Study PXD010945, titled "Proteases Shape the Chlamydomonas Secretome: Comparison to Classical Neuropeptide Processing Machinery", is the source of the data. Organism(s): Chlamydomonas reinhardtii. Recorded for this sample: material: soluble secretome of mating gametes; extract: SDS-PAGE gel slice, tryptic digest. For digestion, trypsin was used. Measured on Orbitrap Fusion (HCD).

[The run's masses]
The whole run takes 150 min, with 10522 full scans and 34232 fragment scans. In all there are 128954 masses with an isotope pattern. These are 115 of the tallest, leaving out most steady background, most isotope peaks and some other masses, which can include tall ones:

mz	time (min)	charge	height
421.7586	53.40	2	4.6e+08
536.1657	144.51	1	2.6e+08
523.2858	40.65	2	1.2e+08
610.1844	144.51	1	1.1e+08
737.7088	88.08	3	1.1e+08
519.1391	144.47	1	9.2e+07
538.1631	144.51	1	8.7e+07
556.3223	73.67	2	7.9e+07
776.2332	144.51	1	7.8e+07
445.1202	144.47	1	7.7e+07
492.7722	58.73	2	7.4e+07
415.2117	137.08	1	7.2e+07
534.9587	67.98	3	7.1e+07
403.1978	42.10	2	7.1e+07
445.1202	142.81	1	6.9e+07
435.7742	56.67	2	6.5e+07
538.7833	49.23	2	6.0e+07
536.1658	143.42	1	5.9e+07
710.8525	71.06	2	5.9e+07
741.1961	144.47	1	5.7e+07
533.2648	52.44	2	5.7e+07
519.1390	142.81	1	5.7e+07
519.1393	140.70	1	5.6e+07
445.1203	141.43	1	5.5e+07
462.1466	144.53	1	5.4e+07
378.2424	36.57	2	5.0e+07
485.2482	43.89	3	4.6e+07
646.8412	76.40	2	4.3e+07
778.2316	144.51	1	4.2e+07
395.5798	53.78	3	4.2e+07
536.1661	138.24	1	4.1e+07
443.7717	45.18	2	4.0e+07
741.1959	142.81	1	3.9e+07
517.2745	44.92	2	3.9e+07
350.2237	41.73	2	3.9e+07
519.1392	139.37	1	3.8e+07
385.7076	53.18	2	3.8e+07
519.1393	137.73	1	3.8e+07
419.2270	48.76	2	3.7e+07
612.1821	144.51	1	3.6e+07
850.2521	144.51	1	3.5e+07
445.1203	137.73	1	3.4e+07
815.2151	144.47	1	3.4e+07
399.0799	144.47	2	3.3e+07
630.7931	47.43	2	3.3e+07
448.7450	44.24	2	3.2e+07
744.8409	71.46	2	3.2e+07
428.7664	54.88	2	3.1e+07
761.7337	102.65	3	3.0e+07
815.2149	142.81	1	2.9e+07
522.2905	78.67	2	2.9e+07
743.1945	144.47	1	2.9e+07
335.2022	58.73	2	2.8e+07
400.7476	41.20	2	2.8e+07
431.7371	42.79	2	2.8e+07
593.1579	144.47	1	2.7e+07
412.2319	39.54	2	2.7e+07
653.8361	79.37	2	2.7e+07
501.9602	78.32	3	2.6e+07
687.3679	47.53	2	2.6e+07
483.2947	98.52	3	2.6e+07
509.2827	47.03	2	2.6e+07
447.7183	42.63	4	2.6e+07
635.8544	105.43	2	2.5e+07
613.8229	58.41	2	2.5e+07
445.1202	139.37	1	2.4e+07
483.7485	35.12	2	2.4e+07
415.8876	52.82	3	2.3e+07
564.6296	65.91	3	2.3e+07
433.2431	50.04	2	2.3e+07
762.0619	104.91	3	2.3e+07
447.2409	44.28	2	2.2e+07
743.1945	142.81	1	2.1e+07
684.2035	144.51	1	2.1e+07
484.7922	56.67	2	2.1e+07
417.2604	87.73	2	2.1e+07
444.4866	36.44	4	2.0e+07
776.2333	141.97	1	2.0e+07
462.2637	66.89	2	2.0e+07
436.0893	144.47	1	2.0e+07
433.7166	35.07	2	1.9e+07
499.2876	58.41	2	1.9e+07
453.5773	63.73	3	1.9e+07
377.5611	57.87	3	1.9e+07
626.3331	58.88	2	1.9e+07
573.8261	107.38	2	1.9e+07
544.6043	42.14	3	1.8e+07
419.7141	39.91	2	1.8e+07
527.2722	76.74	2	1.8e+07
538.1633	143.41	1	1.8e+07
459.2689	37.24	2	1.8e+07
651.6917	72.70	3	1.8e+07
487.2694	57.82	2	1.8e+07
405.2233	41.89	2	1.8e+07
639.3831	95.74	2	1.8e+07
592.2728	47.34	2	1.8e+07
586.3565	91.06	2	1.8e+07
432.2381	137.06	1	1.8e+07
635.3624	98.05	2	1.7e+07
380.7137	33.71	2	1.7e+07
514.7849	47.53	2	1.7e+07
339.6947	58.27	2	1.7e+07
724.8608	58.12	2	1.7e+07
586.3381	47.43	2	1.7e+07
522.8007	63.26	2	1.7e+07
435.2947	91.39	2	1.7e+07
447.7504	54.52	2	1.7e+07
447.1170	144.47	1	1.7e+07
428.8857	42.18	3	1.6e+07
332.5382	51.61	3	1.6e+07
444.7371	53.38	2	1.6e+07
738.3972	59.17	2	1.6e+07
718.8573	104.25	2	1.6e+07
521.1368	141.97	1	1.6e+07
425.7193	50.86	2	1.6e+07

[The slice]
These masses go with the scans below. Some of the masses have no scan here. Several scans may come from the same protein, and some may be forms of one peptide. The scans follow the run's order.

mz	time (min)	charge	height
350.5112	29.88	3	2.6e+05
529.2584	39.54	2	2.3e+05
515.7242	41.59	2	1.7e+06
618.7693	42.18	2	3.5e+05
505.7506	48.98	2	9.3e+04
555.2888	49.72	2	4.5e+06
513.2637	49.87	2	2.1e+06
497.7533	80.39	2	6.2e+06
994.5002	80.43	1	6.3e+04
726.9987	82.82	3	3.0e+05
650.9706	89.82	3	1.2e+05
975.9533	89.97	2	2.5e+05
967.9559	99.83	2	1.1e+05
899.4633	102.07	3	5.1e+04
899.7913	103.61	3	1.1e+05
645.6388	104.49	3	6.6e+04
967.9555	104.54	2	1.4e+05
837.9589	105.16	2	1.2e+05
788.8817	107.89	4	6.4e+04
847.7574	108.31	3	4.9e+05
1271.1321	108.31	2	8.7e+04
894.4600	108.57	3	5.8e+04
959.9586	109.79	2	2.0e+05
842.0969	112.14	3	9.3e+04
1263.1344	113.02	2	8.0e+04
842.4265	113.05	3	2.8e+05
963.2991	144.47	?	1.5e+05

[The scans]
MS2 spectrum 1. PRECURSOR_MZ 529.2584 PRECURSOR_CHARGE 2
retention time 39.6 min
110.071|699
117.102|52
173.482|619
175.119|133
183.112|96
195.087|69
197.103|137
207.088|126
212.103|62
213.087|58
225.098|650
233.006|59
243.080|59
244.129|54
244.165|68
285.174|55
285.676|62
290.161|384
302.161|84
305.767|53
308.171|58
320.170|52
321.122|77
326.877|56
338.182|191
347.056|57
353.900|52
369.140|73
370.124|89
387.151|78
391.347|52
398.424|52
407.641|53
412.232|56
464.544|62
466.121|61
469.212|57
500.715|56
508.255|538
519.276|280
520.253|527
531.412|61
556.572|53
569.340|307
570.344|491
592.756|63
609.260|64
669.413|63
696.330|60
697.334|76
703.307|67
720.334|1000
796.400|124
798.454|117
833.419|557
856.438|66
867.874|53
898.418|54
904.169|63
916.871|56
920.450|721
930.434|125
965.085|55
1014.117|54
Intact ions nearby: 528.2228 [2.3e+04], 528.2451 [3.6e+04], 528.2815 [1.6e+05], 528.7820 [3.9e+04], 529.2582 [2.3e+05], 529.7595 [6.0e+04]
Marked peaks:
- 175.12: y1
- 508.26: y4
- 720.33: y6
- 833.42: y7
- 920.45: y8
- 225.10: b2
- 338.18: b3
- 321.12: y2-NH3
- 703.31: y6-NH3
- 207.09: b2-H2O
- 320.17: b3-H2O
- 197.10: a2
- 520.25: precursor-H2O 2+
- 213.09: int(PD)
- 110.07: imm. H
Call: HSLPDGIM[Dioxidation]R
Match confidence: probable
Source protein: Adenosylhomocysteinase (CHLRE_03g204250v5, A8IXE0)

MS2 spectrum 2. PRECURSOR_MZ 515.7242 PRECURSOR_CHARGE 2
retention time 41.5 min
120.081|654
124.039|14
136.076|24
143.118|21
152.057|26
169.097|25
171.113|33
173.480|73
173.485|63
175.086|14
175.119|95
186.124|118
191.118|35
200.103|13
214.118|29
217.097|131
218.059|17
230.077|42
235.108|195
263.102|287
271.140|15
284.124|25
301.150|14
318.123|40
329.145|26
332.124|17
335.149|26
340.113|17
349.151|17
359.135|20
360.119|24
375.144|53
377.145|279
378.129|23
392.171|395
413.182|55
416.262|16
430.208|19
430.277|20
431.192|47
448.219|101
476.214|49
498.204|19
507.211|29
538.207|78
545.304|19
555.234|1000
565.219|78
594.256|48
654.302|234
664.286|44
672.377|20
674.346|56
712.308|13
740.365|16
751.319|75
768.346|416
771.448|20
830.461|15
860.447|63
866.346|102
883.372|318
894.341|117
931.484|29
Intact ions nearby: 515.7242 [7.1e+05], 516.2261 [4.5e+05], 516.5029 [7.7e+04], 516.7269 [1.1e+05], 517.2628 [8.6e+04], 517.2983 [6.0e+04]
Marked peaks:
- 175.12: y1
- 335.15: y2
- 392.17: y3
- 555.23: y4
- 654.30: y5
- 768.35: y6
- 883.37: y7
- 263.10: b2
- 377.15: b3
- 476.21: b4
- 318.12: y2-NH3
- 375.14: y3-NH3
- 538.21: y4-NH3
- 751.32: y6-NH3
- 866.35: y7-NH3
- 359.14: b3-H2O
- 360.12: b3-NH3
- 235.11: a2
- 349.15: a3
- 448.22: a4
- 507.21: precursor-NH3 2+
- 186.12: int(NV-CO)
- 214.12: int(NV)
- 218.06: int(GC[Carbamidomethyl])
- 230.08: int(DN)
- 329.15: int(DNV)
- 120.08: imm. F
- 136.08: imm. Y
Call: FDNVYGC[Carbamidomethyl]R
Match confidence: secure
Source protein: Adenosylhomocysteinase (CHLRE_03g204250v5, A8IXE0)

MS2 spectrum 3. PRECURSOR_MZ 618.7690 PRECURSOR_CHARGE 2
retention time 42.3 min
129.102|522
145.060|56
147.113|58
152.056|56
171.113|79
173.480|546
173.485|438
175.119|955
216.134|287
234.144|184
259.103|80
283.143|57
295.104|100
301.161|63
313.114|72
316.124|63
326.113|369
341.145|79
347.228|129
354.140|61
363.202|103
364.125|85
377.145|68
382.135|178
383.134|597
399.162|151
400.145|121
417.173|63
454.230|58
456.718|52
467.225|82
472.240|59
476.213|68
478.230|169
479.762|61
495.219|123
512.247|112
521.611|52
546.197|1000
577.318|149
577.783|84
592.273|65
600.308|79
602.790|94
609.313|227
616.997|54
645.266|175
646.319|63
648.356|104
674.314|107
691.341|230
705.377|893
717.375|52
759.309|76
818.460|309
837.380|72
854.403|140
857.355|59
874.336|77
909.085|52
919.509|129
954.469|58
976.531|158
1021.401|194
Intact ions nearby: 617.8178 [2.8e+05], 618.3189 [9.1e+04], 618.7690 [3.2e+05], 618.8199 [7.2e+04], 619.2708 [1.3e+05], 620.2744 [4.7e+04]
Marked peaks:
- 175.12: y1
- 326.11: y2
- 383.13: y3
- 546.20: y4
- 645.27: y5
- 759.31: y6
- 874.34: y7
- 1021.40: y8
- 216.13: b2
- 363.20: b3
- 478.23: b4
- 592.27: b5
- 691.34: b6
- 854.40: b7
- 674.31: b6-NH3
- 837.38: b7-NH3
- 377.15: int(FDN)
- 476.21: int(FDNV)
Call: SKFDNVYGC[Trioxidation]R
Match confidence: probable
Source protein: Adenosylhomocysteinase (CHLRE_03g204250v5, A8IXE0)

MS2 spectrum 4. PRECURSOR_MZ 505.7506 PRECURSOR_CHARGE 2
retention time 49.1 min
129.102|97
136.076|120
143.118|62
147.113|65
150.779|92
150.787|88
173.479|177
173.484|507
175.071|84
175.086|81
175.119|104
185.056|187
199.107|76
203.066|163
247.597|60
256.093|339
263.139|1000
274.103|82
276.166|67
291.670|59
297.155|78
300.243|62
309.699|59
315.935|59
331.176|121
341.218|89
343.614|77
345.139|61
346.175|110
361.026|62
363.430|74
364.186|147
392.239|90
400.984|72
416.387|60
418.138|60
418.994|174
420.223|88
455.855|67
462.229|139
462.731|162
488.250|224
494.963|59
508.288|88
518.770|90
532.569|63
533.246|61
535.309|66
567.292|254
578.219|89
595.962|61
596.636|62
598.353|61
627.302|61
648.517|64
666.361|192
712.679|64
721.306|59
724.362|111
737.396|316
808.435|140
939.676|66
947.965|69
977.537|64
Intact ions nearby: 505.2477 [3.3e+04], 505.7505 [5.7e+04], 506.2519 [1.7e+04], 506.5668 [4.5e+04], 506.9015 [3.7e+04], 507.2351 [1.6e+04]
Marked peaks:
- 147.11: y1
- 420.22: y3
- 567.29: y4
- 666.36: y5
- 737.40: y6
- 808.44: y7
- 203.07: b2
- 274.10: b3
- 345.14: b4
- 129.10: y1-H2O
- 331.18: y2-H2O
- 185.06: b2-H2O
- 256.09: b3-H2O
- 175.07: a2
Call: DSAAVFAW[Oxidation]K
Match confidence: favoured
Source protein: Adenosylhomocysteinase (CHLRE_03g204250v5, A8IXE0), if the peptide is right

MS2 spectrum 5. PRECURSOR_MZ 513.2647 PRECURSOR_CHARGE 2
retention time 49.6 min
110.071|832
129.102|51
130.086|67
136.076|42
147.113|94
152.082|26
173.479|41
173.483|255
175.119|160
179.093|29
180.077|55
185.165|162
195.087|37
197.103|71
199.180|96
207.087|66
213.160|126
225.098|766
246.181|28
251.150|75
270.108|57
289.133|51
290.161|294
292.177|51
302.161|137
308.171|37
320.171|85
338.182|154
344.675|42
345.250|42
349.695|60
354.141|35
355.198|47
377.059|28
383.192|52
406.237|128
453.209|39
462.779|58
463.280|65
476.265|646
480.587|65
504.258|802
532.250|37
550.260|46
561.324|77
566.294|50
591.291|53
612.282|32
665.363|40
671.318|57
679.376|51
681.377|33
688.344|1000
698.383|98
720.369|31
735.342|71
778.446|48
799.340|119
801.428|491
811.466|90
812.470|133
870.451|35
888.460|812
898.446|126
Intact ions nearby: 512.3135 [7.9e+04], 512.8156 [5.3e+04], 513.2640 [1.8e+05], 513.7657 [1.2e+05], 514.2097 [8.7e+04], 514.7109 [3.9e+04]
Relative to scan 1, the neutral mass is about 31.99 Da lighter. Shared peaks include scan 1's b2, b3 and y1. Shifted by that mass: scan 1's y4 to 476.27, y6 to 688.34, y7 to 801.43, y8 to 888.46.
Marked peaks:
- 175.12: y1
- 476.27: y4
- 591.29: y5
- 688.34: y6
- 344.68: y6 2+
- 801.43: y7
- 888.46: y8
- 225.10: b2
- 338.18: b3
- 550.26: b5
- 720.37: b7
- 289.13: y2-NH3
- 671.32: y6-NH3
- 870.45: y8-H2O
- 207.09: b2-H2O
- 320.17: b3-H2O
- 532.25: b5-H2O
- 197.10: a2
- 504.26: precursor-H2O 2+
- 270.11: int(PDG)
- 383.19: int(LPDG)
- 110.07: imm. H
Call: HSLPDGIMR
Match confidence: secure
Source protein: Adenosylhomocysteinase (CHLRE_03g204250v5, A8IXE0)

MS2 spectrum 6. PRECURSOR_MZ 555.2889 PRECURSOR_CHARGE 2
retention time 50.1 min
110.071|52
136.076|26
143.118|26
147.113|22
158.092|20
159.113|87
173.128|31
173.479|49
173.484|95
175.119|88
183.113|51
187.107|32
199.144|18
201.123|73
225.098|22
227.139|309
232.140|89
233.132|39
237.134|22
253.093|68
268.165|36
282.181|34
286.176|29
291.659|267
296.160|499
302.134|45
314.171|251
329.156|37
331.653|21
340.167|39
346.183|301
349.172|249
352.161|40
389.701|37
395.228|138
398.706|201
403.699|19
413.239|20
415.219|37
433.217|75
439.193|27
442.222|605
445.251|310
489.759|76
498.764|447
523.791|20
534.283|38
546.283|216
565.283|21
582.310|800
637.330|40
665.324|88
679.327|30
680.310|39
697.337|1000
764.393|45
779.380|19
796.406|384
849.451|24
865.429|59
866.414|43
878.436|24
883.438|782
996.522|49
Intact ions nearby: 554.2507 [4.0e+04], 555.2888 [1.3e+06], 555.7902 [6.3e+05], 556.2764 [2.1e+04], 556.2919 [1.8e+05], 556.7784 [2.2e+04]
Marked peaks:
- 175.12: y1
- 232.14: y2
- 346.18: y3
- 445.25: y4
- 582.31: y5
- 291.66: y5 2+
- 697.34: y6
- 349.17: y6 2+
- 796.41: y7
- 398.71: y7 2+
- 883.44: y8
- 442.22: y8 2+
- 996.52: y9
- 498.76: y9 2+
- 227.14: b2
- 314.17: b3
- 413.24: b4
- 665.32: b6
- 764.39: b7
- 878.44: b8
- 158.09: y1-NH3
- 329.16: y3-NH3
- 565.28: y5-NH3
- 679.33: y6-H2O
- 680.31: y6-NH3
- 340.17: y6-H2O 2+
- 779.38: y7-NH3
- 389.70: y7-H2O 2+
- 865.43: y8-H2O
- 866.41: y8-NH3
- 433.22: y8-H2O 2+
- 489.76: y9-H2O 2+
- 296.16: b3-H2O
- 395.23: b4-H2O
- 199.14: a2
- 286.18: a3
- 637.33: a6
- 546.28: precursor-H2O 2+
- 159.11: int(SV-CO)
- 173.13: int(LS-CO)
- 183.11: int(LS-H2O)
- 187.11: int(SV)
- 201.12: int(LS)
- 225.10: int(DH-CO)
- 237.13: int(HV)
- 253.09: int(DH)
- 302.13: int(SVD)
- 352.16: int(VDH)
- 415.22: int(LSVD)
- 439.19: int(SVDH)
- 110.07: imm. H
Call: [Acetyl]-ALSVDHVNGR
Match confidence: secure
Source protein: Adenosylhomocysteinase (CHLRE_03g204250v5, A8IXE0)

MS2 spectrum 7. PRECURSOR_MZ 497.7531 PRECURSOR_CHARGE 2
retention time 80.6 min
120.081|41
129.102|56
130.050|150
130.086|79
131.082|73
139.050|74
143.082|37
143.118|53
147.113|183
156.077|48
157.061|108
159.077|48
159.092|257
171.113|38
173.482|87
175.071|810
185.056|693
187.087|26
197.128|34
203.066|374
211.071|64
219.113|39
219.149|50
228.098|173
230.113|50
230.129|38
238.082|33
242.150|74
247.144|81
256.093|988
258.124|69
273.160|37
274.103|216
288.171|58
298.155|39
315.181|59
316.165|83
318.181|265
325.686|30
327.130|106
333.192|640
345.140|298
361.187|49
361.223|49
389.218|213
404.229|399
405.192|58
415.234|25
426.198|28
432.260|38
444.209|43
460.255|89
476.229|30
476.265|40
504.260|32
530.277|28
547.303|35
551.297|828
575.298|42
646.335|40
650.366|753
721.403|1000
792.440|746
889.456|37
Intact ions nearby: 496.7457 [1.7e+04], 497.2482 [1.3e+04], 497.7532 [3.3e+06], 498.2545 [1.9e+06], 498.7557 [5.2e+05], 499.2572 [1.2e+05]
Marked peaks:
- 147.11: y1
- 333.19: y2
- 404.23: y3
- 551.30: y4
- 650.37: y5
- 325.69: y5 2+
- 721.40: y6
- 792.44: y7
- 203.07: b2
- 274.10: b3
- 345.14: b4
- 444.21: b5
- 129.10: y1-H2O
- 130.09: y1-NH3
- 315.18: y2-H2O
- 316.17: y2-NH3
- 185.06: b2-H2O
- 256.09: b3-H2O
- 327.13: b4-H2O
- 426.20: b5-H2O
- 175.07: a2
- 131.08: int(SA-CO)
- 143.08: int(AA)
- 143.12: int(AV-CO)
- 159.08: int(SA)
- 171.11: int(AV)
- 219.11: int(FA)
- 219.15: int(VF-CO)
- 230.11: int(SAA)
- 230.13: int(AW-CO)
- 242.15: int(AAV)
- 247.14: int(VF)
- 258.12: int(AW)
- 318.18: int(AVF)
- 389.22: int(AAVF)
- 405.19: int(FAW)
- 504.26: int(VFAW)
- 120.08: imm. F
- 159.09: imm. W
Call: DSAAVFAWK
Match confidence: secure
Source protein: Adenosylhomocysteinase (CHLRE_03g204250v5, A8IXE0)

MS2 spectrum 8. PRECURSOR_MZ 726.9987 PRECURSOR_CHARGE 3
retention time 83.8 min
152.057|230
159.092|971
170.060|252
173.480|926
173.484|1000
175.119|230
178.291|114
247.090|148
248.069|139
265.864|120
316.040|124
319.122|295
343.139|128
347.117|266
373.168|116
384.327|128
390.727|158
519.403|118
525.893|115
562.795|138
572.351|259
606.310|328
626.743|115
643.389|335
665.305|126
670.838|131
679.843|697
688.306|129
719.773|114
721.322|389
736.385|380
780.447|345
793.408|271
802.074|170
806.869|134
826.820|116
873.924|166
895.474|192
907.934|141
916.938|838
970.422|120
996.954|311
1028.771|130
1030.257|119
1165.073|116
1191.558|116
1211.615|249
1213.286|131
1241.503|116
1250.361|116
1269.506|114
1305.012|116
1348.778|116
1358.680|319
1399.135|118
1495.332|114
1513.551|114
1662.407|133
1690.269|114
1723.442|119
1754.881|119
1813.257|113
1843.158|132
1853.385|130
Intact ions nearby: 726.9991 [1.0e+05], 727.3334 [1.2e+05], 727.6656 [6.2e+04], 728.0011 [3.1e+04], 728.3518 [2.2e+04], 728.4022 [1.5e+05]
Marked peaks:
- 175.12: y1
- 572.35: y6
- 643.39: y7
- 780.45: y8
- 390.73: y8 2+
- 895.47: y9
- 562.80: y11 2+
- 1211.62: y12
- 606.31: y12 2+
- 1358.68: y13
- 679.84: y13 2+
- 736.39: y14 2+
- 793.41: y15 2+
- 916.94: y17 2+
- 996.95: y18 2+
- 347.12: b2
- 670.84: y13-H2O 2+
- 907.93: y17-H2O 2+
- 319.12: a2
- 721.32: precursor-NH3 3+
- 248.07: int(C[Carbamidomethyl]S)
- 159.09: imm. W
Call: WC[Carbamidomethyl]SC[Carbamidomethyl]NIFSTQDHAAAAIAR
Match confidence: secure
Source protein: Adenosylhomocysteinase (CHLRE_03g204250v5, A8IXE0)

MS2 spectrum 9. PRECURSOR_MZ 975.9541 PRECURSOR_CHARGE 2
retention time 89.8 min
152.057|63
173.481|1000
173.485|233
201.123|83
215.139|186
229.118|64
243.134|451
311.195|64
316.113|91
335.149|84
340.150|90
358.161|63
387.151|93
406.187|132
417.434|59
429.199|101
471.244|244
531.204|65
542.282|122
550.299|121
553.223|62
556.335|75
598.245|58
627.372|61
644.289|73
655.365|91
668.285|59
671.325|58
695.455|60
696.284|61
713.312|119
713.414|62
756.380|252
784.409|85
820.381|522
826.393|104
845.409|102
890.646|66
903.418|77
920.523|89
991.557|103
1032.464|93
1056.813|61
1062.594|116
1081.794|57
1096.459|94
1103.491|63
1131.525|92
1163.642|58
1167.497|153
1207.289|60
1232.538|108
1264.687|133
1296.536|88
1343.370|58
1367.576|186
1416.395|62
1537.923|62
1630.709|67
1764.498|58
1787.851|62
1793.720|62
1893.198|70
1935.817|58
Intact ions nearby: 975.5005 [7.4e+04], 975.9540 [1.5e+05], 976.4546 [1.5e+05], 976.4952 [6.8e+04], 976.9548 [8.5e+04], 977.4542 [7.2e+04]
Marked peaks:
- 335.15: y2
- 406.19: y3
- 553.22: y4
- 820.38: y7
- 1096.46: y9
- 1167.50: y10
- 1296.54: y11
- 1367.58: y12
- 243.13: b2
- 471.24: b4
- 655.37: b6
- 784.41: b7
- 1131.53: b10
- 756.38: y7-CH4SO
- 903.42: y8-CH4SO
- 1032.46: y9-CH4SO
- 1103.49: y10-CH4SO
- 1232.54: y11-CH4SO
- 215.14: a2
- 627.37: a6
- 340.15: int(EID-H2O)
- 358.16: int(EID)
- 429.20: int(DLAE)
Call: LEIDLAEAEM[Oxidation]PGLM[Oxidation]AC[Carbamidomethyl]R
Match confidence: secure
Source protein: Adenosylhomocysteinase (CHLRE_03g204250v5, A8IXE0)

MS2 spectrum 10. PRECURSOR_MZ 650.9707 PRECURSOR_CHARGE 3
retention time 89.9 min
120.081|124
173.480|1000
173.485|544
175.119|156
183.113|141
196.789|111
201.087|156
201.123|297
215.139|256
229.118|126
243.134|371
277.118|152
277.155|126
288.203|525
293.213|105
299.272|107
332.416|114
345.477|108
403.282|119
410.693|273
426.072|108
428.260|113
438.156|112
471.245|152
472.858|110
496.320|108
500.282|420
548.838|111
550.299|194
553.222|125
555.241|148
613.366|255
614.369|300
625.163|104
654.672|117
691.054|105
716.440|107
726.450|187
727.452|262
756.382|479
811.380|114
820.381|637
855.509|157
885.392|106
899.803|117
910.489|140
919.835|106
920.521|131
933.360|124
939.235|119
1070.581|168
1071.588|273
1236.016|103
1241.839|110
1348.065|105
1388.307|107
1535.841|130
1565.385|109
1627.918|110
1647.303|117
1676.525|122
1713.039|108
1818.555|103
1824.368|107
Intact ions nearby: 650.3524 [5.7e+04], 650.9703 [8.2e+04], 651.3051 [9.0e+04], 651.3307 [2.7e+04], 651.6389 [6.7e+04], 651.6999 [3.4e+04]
Same neutral mass as scan 9, in a different charge state and at about the same time. Recurring here: that scan's b2, b4, y4 and y7.
Marked peaks:
- 175.12: y1
- 553.22: y4
- 277.12: y4 2+
- 820.38: y7
- 410.69: y7 2+
- 243.13: b2
- 471.25: b4
- 756.38: y7-CH4SO
- 215.14: a2
Call: LEIDLAEAEM[Oxidation]PGLM[Oxidation]AC[Carbamidomethyl]R
Match confidence: probable
Source protein: Adenosylhomocysteinase (CHLRE_03g204250v5, A8IXE0)
Likely co-fragmented peptide: EVTDQLLPDLR (2+), giving b2 229.12, y2 288.20, y4 500.28, y5 613.37, y6 726.45, y9 1070.58

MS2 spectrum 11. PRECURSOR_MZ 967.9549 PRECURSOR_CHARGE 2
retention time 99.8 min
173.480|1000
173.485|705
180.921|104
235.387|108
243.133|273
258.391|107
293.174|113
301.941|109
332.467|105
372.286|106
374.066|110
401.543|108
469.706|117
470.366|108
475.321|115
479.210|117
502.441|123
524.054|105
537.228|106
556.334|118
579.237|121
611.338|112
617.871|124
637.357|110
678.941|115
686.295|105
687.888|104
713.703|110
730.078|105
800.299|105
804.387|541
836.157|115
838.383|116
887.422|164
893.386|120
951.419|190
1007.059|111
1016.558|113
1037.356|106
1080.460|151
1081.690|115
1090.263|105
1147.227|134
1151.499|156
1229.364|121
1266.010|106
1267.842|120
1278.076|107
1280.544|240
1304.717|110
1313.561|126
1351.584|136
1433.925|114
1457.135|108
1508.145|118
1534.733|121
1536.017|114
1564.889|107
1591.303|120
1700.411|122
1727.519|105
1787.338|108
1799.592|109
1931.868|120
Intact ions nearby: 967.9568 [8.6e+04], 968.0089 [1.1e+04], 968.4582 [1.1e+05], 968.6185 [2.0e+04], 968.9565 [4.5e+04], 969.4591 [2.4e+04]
Against scan 10, the neutral mass is about 16.00 Da lighter. Recurring here: that scan's b2. Shifted by that mass: that scan's y4 to 537.23, y7 to 804.39.
Marked peaks:
- 537.23: y4
- 804.39: y7
- 951.42: y8
- 1080.46: y9
- 1151.50: y10
- 1280.54: y11
- 1351.58: y12
- 243.13: b2
- 887.42: y8-CH4SO
- 838.38: y15-NH3 2+
- 637.36: b6-H2O
Call: LEIDLAEAEM[Oxidation]PGLMAC[Carbamidomethyl]R
Match confidence: secure
Source protein: Adenosylhomocysteinase (CHLRE_03g204250v5, A8IXE0)

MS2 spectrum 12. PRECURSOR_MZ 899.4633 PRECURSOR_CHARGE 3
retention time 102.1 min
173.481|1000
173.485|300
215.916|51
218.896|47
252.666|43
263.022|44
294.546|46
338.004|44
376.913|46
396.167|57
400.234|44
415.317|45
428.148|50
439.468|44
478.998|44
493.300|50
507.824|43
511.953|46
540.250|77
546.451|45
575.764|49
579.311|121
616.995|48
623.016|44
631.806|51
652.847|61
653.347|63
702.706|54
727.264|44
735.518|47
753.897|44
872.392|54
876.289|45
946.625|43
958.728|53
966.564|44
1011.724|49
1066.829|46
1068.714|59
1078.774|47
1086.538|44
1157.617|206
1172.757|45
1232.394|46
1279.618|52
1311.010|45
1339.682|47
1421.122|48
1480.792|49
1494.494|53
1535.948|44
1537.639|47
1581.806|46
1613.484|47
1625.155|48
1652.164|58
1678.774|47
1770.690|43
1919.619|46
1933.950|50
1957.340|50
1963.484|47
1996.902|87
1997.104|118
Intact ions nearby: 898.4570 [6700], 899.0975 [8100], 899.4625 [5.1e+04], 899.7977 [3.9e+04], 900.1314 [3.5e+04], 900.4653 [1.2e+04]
Marked peaks:
- 1157.62: y11
- 579.31: y11 2+
- 652.85: y12 2+
- 540.25: b9 2+
- 1279.62: b11
- 653.35: y12 2+ isotope
Call: RLYEM[Oxidation]QANGSLLFPAINVNDSVTK
Match confidence: uncertain
Source protein: Adenosylhomocysteinase (CHLRE_03g204250v5, A8IXE0), if the peptide is right

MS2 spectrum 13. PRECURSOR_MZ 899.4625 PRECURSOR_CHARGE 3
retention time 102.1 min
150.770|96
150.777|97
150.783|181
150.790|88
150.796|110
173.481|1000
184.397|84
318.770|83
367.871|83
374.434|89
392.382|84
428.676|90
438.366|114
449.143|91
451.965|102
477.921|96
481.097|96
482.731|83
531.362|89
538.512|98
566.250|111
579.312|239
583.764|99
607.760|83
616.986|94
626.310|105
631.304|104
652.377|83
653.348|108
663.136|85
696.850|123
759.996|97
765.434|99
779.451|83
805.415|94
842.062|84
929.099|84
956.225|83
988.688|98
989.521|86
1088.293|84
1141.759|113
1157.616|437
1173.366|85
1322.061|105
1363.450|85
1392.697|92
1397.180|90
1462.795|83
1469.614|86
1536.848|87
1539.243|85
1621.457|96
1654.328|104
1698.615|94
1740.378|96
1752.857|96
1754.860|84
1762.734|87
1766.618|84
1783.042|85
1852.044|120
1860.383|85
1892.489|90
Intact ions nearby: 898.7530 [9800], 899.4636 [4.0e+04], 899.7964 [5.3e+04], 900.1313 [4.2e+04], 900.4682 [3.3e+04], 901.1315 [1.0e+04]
Marked peaks:
- 989.52: y9
- 1157.62: y11
- 579.31: y11 2+
- 583.76: b10 2+
- 1392.70: b12
- 696.85: b12 2+
- 631.30: b11-H2O 2+
Call: RLYEM[Oxidation]QANGSLLFPAINVNDSVTK
Match confidence: uncertain
Source protein: Adenosylhomocysteinase (CHLRE_03g204250v5, A8IXE0), if the peptide is right

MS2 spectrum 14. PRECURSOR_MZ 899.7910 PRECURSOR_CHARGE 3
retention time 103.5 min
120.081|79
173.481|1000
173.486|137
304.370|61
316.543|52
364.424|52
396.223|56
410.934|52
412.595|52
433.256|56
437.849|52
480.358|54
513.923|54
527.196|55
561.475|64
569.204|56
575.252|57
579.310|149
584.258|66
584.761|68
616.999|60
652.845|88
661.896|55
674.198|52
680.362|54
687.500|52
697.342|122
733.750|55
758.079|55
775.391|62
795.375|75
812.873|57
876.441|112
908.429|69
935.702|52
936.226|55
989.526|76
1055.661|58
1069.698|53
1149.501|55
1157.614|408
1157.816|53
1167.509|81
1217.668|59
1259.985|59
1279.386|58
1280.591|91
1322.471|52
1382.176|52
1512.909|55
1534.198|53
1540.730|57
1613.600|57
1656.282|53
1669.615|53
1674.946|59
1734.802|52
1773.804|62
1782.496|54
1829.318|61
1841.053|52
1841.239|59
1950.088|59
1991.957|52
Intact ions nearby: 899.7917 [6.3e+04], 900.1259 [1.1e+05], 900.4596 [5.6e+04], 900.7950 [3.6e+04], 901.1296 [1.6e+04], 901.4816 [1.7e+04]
Marked peaks:
- 876.44: y8
- 989.53: y9
- 1157.61: y11
- 579.31: y11 2+
- 652.85: y12 2+
- 433.26: b3
- 908.43: b7
- 1167.51: b10
- 584.26: b10 2+
- 1280.59: b11
- 697.34: b12 2+
- 1149.50: b10-H2O
- 575.25: b10-H2O 2+
- 396.22: int(PAIN)
- 120.08: imm. F
- 584.76: b10 2+ isotope
Call: RLYEM[Oxidation]QAN[Deamidated]GSLLFPAINVNDSVTK
Match confidence: probable
Source protein: Adenosylhomocysteinase (CHLRE_03g204250v5, A8IXE0)

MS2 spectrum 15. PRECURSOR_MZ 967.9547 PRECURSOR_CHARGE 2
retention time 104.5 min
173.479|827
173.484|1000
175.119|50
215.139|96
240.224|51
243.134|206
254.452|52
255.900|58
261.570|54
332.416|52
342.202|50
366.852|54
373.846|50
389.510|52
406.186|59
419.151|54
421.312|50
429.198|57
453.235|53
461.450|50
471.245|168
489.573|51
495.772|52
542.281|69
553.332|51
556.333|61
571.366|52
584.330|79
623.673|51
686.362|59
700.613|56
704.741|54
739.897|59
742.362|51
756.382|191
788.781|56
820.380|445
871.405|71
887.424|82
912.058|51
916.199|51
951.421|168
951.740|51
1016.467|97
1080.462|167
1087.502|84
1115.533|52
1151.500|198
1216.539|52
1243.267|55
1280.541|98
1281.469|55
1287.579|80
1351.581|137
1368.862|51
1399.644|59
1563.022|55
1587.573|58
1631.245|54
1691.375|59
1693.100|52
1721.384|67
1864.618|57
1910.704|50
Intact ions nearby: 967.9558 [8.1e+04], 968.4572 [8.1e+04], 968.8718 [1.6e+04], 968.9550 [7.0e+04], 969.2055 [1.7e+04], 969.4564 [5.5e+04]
Same precursor as scan 11, but 5 min later. A modification may sit on another residue here, which would move the fragments between the two sites. The peaks in common include scan 11's b2, y8, y9, y10, y11 and y12.
Marked peaks:
- 175.12: y1
- 406.19: y3
- 820.38: y7
- 951.42: y8
- 1080.46: y9
- 1151.50: y10
- 1280.54: y11
- 1351.58: y12
- 243.13: b2
- 471.25: b4
- 584.33: b5
- 1115.53: b10
- 756.38: y7-CH4SO
- 887.42: y8-CH4SO
- 1016.47: y9-CH4SO
- 1087.50: y10-CH4SO
- 1216.54: y11-CH4SO
- 1287.58: y12-CH4SO
- 453.24: b4-H2O
- 215.14: a2
- 556.33: a5
- 342.20: int(IDL)
- 429.20: int(DLAE)
Call: LEIDLAEAEMPGLM[Oxidation]AC[Carbamidomethyl]R
Match confidence: secure
Source protein: Adenosylhomocysteinase (CHLRE_03g204250v5, A8IXE0)

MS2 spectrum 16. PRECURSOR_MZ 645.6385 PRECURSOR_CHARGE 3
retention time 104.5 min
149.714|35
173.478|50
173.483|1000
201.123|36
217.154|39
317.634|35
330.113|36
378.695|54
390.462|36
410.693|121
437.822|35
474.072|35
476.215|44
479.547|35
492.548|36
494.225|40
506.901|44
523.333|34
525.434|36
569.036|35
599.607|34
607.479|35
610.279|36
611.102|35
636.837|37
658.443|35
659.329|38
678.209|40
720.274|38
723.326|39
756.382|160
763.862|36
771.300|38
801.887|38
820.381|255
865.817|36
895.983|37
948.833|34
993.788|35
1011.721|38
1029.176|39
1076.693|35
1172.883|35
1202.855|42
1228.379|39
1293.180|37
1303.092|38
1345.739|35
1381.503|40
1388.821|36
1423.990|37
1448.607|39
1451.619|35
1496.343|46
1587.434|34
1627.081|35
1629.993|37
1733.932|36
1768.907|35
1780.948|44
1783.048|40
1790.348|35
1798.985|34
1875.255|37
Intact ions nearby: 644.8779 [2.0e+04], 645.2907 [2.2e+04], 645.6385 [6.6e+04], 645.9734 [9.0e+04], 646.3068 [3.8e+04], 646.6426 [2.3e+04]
Marked peaks:
- 723.33: y6
- 820.38: y7
- 410.69: y7 2+
- 476.22: y8 2+
- 659.33: y6-CH4SO
- 756.38: y7-CH4SO
- 378.70: y7-CH4SO 2+
Call: LEIDLAEAEMPGLM[Oxidation]AC[Carbamidomethyl]R
Match confidence: uncertain
Source protein: Adenosylhomocysteinase (CHLRE_03g204250v5, A8IXE0), if the peptide is right

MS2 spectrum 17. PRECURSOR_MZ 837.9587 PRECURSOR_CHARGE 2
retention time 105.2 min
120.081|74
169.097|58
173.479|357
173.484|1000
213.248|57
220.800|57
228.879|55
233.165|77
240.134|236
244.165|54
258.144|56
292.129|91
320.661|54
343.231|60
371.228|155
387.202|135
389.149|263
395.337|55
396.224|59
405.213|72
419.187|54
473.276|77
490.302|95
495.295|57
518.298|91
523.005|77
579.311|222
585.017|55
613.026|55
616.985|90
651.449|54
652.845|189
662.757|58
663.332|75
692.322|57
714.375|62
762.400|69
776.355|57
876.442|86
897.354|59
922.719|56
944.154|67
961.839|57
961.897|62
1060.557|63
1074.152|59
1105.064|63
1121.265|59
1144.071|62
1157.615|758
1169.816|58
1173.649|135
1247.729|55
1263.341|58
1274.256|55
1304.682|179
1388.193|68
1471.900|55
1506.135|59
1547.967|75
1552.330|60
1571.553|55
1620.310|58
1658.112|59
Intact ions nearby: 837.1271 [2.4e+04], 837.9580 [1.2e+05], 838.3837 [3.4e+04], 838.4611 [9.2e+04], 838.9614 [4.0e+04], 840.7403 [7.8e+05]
Against scan 14, the neutral mass is about 1022.45 Da lighter. Recurring here: scan 14's y8, y11, y11 2+ and y12 2+. Moved by the same mass: that scan's b11 to 258.14 (b3 here).
Marked peaks:
- 663.33: y6
- 762.40: y7
- 876.44: y8
- 1060.56: y10
- 1157.62: y11
- 579.31: y11 2+
- 1304.68: y12
- 652.85: y12 2+
- 258.14: b3
- 371.23: b4
- 518.30: b5
- 240.13: b3-H2O
- 343.23: a4
- 490.30: a5
- 396.22: int(PAIN)
- 495.30: int(PAINV)
- 120.08: imm. F
Call: GSLLFPAINVNDSVTK
Match confidence: probable
Source protein: Adenosylhomocysteinase (CHLRE_03g204250v5, A8IXE0)

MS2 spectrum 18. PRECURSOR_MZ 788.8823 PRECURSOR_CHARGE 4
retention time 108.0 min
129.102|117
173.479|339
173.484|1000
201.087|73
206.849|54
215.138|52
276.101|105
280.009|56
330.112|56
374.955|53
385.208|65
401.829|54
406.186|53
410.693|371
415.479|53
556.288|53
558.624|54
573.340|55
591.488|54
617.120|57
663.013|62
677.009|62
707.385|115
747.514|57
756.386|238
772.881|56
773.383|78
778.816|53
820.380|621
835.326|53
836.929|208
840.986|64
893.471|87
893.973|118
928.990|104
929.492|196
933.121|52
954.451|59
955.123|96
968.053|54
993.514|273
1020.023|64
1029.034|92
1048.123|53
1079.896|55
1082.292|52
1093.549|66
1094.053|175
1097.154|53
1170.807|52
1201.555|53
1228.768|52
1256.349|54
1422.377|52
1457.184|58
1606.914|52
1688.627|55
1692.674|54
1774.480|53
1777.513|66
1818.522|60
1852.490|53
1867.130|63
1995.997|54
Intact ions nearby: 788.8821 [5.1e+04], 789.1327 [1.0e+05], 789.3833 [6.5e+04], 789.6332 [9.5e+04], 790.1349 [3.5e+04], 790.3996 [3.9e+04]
Marked peaks:
- 406.19: y3
- 820.38: y7
- 410.69: y7 2+
- 836.93: b15 2+
- 893.47: b16 2+
- 928.99: b17 2+
- 993.51: b18 2+
- 1029.03: b19 2+
- 1093.55: b20 2+
- 756.39: y7-CH4SO
- 1020.02: b19-H2O 2+
- 772.88: precursor-CH4SO 4+
- 385.21: int(IAEA)
- 893.97: b16 2+ isotope
- 929.49: b17 2+ isotope
Call: VKDIAEADFGRLEIDLAEAEM[Oxidation]PGLM[Oxidation]AC[Carbamidomethyl]R
Match confidence: probable
Source protein: Adenosylhomocysteinase (CHLRE_03g204250v5, A8IXE0)

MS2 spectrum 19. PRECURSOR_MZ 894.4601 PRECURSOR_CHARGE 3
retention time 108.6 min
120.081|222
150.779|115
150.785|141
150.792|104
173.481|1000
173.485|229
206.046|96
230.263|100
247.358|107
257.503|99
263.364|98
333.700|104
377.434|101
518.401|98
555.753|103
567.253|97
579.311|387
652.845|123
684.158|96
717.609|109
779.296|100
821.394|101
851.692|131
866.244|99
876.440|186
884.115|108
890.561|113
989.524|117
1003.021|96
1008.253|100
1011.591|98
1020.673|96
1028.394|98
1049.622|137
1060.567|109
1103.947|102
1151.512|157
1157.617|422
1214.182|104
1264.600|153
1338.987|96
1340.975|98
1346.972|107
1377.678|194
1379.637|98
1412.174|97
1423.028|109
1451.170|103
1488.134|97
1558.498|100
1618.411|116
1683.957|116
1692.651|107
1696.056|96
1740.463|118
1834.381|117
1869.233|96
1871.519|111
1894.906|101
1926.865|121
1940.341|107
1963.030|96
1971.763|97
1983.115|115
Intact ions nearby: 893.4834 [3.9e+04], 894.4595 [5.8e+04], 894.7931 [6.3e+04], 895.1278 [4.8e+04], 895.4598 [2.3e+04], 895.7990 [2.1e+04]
Relative to scan 14, this peptide measures about 15.99 Da lighter. The peaks in common include that scan's y8, y9, y11, y11 2+ and y12 2+. Moved by the same mass: scan 14's b10 to 1151.51, b11 to 1264.60.
Marked peaks:
- 876.44: y8
- 989.52: y9
- 1060.57: y10
- 1157.62: y11
- 579.31: y11 2+
- 652.85: y12 2+
- 821.39: b6
- 1151.51: b10
- 1264.60: b11
- 1377.68: b12
- 567.25: b10-H2O 2+
- 120.08: imm. F
Call: RLYEMQAN[Deamidated]GSLLFPAINVNDSVTK
Match confidence: probable
Source protein: Adenosylhomocysteinase (CHLRE_03g204250v5, A8IXE0)

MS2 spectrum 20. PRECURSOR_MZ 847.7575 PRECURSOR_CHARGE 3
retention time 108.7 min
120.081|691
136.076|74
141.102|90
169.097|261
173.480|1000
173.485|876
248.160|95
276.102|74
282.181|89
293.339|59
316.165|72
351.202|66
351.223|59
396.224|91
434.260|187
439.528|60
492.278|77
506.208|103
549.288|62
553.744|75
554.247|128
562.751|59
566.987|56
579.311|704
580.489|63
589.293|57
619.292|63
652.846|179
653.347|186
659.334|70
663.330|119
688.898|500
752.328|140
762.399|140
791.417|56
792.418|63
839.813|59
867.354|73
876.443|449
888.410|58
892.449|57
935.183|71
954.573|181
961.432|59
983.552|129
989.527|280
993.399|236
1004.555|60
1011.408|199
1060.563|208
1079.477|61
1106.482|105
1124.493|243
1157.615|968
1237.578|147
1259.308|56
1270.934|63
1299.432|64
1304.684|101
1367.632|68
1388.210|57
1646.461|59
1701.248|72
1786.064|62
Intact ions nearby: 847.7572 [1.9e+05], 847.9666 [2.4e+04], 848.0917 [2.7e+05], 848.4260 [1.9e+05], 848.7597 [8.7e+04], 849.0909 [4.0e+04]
Against scan 14, the neutral mass is about 156.10 Da lighter. Shared peaks include that scan's y8, y9, y11, y11 2+ and y12 2+. Moved by the same mass: scan 14's b7 to 752.33 (b6 here), b10 to 1011.41 (b9 here), b11 to 1124.49 (b10 here).
Marked peaks:
- 248.16: y2
- 434.26: y4
- 549.29: y5
- 663.33: y6
- 762.40: y7
- 876.44: y8
- 989.53: y9
- 1060.56: y10
- 1157.62: y11
- 579.31: y11 2+
- 1304.68: y12
- 652.85: y12 2+
- 752.33: b6
- 867.35: b7
- 1011.41: b9
- 1124.49: b10
- 1237.58: b11
- 993.40: b9-H2O
- 1106.48: b10-H2O
- 141.10: int(PA-CO)
- 169.10: int(PA)
- 276.10: int(M[Oxidation]Q)
- 282.18: int(PAI)
- 316.17: int(FPA)
- 396.22: int(PAIN)
- 120.08: imm. F
- 136.08: imm. Y
- 653.35: y12 2+ isotope
Call: LYEM[Oxidation]QAN[Deamidated]GSLLFPAINVNDSVTK
Match confidence: secure
Source protein: Adenosylhomocysteinase (CHLRE_03g204250v5, A8IXE0)

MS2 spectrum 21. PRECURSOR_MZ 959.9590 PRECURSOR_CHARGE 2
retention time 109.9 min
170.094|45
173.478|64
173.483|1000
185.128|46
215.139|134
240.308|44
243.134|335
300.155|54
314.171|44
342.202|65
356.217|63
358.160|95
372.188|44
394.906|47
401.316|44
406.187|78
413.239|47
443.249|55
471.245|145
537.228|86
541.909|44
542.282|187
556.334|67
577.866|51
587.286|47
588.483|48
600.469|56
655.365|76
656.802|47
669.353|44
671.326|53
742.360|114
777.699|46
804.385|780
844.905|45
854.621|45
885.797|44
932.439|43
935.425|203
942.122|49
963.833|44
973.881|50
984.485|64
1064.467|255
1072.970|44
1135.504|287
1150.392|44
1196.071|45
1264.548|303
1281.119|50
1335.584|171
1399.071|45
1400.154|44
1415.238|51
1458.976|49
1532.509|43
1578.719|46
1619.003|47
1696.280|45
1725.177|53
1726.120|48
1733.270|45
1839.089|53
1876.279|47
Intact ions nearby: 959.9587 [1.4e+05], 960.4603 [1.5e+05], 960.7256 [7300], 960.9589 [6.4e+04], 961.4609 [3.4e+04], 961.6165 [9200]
Compared with scan 15, this peptide measures about 15.99 Da lighter. Shared peaks include that scan's b2, b4 and y3. Shifted by that mass: scan 15's y7 to 804.39, y8 to 935.43, y9 to 1064.47, y10 to 1135.50, y11 to 1264.55.
Marked peaks:
- 406.19: y3
- 537.23: y4
- 804.39: y7
- 935.43: y8
- 1064.47: y9
- 1135.50: y10
- 1264.55: y11
- 1335.58: y12
- 243.13: b2
- 356.22: b3
- 471.25: b4
- 655.37: b6
- 984.49: b9
- 215.14: a2
- 443.25: a4
- 185.13: int(LA)
- 300.16: int(DLA)
- 314.17: int(LAE)
- 342.20: int(IDL)
- 358.16: int(EID)
- 413.24: int(IDLA)
Call: LEIDLAEAEMPGLMAC[Carbamidomethyl]R
Match confidence: secure
Source protein: Adenosylhomocysteinase (CHLRE_03g204250v5, A8IXE0)

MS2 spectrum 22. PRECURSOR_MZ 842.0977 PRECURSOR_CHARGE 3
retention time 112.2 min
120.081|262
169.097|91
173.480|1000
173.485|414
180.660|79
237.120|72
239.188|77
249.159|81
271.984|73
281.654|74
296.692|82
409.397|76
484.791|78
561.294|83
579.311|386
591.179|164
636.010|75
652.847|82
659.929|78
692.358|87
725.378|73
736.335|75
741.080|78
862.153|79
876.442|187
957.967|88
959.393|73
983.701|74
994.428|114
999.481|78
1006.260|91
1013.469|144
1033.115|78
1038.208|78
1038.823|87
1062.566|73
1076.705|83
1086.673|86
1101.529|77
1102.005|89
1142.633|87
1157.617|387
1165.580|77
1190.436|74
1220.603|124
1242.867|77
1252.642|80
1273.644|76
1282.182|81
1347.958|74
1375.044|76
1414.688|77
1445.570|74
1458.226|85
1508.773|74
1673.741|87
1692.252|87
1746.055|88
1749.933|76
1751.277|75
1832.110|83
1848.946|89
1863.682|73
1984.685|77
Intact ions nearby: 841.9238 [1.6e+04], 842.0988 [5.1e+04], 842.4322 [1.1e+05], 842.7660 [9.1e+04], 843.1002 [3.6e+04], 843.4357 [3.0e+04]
Against scan 17, this peptide measures about 849.37 Da heavier. The peaks in common include that scan's y8, y11, y11 2+ and y12 2+. Moved by the same mass: that scan's b4 to 1220.60 (b11 here).
Marked peaks:
- 876.44: y8
- 1157.62: y11
- 579.31: y11 2+
- 652.85: y12 2+
- 736.34: b6
- 994.43: b9
- 1220.60: b11
- 249.16: a2
- 120.08: imm. F
Call: LYEMQANGSLLFPAINVNDSVTK
Match confidence: uncertain
Source protein: Adenosylhomocysteinase (CHLRE_03g204250v5, A8IXE0), if the peptide is right

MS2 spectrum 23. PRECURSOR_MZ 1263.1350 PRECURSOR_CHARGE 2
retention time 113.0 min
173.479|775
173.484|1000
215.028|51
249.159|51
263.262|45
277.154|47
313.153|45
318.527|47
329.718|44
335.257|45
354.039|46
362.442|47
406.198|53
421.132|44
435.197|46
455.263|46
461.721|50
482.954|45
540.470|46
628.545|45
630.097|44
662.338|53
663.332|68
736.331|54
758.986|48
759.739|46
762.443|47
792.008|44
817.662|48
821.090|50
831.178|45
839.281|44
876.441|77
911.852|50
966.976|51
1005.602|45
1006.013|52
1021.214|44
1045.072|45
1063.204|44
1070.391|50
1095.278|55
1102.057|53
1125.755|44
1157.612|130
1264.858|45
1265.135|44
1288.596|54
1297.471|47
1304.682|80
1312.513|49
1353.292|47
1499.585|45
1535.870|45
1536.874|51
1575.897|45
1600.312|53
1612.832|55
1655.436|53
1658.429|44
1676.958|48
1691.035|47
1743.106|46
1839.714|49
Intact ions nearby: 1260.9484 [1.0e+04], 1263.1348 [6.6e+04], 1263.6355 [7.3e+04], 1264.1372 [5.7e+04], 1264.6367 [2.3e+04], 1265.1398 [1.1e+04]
Relative to scan 20, this peptide measures about 16.00 Da lighter. Recurring here: scan 20's y6, y8, y11 and y12. Moved by the same mass: scan 20's b6 to 736.33.
Marked peaks:
- 663.33: y6
- 876.44: y8
- 1157.61: y11
- 1304.68: y12
- 277.15: b2
- 406.20: b3
- 736.33: b6
- 249.16: a2
Call: LYEMQAN[Deamidated]GSLLFPAINVNDSVTK
Match confidence: probable
Source protein: Adenosylhomocysteinase (CHLRE_03g204250v5, A8IXE0)

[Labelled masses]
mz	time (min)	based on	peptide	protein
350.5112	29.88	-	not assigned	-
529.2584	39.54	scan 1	HSLPDGIM[Dioxidation]R	Adenosylhomocysteinase (A8IXE0)
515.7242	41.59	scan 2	FDNVYGC[Carbamidomethyl]R	Adenosylhomocysteinase (A8IXE0)
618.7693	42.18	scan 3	SKFDNVYGC[Trioxidation]R	Adenosylhomocysteinase (A8IXE0)
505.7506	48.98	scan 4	DSAAVFAW[Oxidation]K (uncertain)	Adenosylhomocysteinase (A8IXE0), if the peptide is right
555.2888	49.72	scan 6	[Acetyl]-ALSVDHVNGR	Adenosylhomocysteinase (A8IXE0)
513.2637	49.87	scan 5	HSLPDGIMR	Adenosylhomocysteinase (A8IXE0)
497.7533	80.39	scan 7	DSAAVFAWK	Adenosylhomocysteinase (A8IXE0)
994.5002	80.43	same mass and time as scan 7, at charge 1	DSAAVFAWK	Adenosylhomocysteinase (A8IXE0)
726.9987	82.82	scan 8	WC[Carbamidomethyl]SC[Carbamidomethyl]NIFSTQDHAAAAIAR	Adenosylhomocysteinase (A8IXE0)
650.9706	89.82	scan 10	LEIDLAEAEM[Oxidation]PGLM[Oxidation]AC[Carbamidomethyl]R	Adenosylhomocysteinase (A8IXE0)
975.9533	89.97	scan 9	LEIDLAEAEM[Oxidation]PGLM[Oxidation]AC[Carbamidomethyl]R	Adenosylhomocysteinase (A8IXE0)
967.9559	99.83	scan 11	LEIDLAEAEM[Oxidation]PGLMAC[Carbamidomethyl]R	Adenosylhomocysteinase (A8IXE0)
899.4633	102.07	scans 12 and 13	RLYEM[Oxidation]QANGSLLFPAINVNDSVTK (uncertain)	Adenosylhomocysteinase (A8IXE0), if the peptide is right
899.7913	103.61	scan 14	RLYEM[Oxidation]QAN[Deamidated]GSLLFPAINVNDSVTK	Adenosylhomocysteinase (A8IXE0)
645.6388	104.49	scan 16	LEIDLAEAEMPGLM[Oxidation]AC[Carbamidomethyl]R (uncertain)	Adenosylhomocysteinase (A8IXE0), if the peptide is right
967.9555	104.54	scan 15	LEIDLAEAEMPGLM[Oxidation]AC[Carbamidomethyl]R	Adenosylhomocysteinase (A8IXE0)
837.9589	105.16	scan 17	GSLLFPAINVNDSVTK	Adenosylhomocysteinase (A8IXE0)
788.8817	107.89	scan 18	VKDIAEADFGRLEIDLAEAEM[Oxidation]PGLM[Oxidation]AC[Carbamidomethyl]R	Adenosylhomocysteinase (A8IXE0)
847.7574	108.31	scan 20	LYEM[Oxidation]QAN[Deamidated]GSLLFPAINVNDSVTK	Adenosylhomocysteinase (A8IXE0)
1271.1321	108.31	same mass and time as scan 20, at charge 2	LYEM[Oxidation]QAN[Deamidated]GSLLFPAINVNDSVTK	Adenosylhomocysteinase (A8IXE0)
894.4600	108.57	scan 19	RLYEMQAN[Deamidated]GSLLFPAINVNDSVTK	Adenosylhomocysteinase (A8IXE0)
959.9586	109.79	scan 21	LEIDLAEAEMPGLMAC[Carbamidomethyl]R	Adenosylhomocysteinase (A8IXE0)
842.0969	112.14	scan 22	LYEMQANGSLLFPAINVNDSVTK (uncertain)	Adenosylhomocysteinase (A8IXE0), if the peptide is right
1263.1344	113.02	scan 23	LYEMQAN[Deamidated]GSLLFPAINVNDSVTK	Adenosylhomocysteinase (A8IXE0)
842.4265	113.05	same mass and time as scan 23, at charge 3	LYEMQAN[Deamidated]GSLLFPAINVNDSVTK	Adenosylhomocysteinase (A8IXE0)
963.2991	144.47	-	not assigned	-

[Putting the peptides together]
- Scans 1, 2, 3, 5, 6, 7, 8, 9, 10, 11, 14, 15, 17, 18, 19, 20, 21 and 23: 11 peptides of Adenosylhomocysteinase (CHLRE_03g204250v5, A8IXE0). These scans cover residues 2-11, 15-42, 82-109 and 211-253 of its 483 residues. Scans 4, 12, 13, 16 and 22 may belong here too.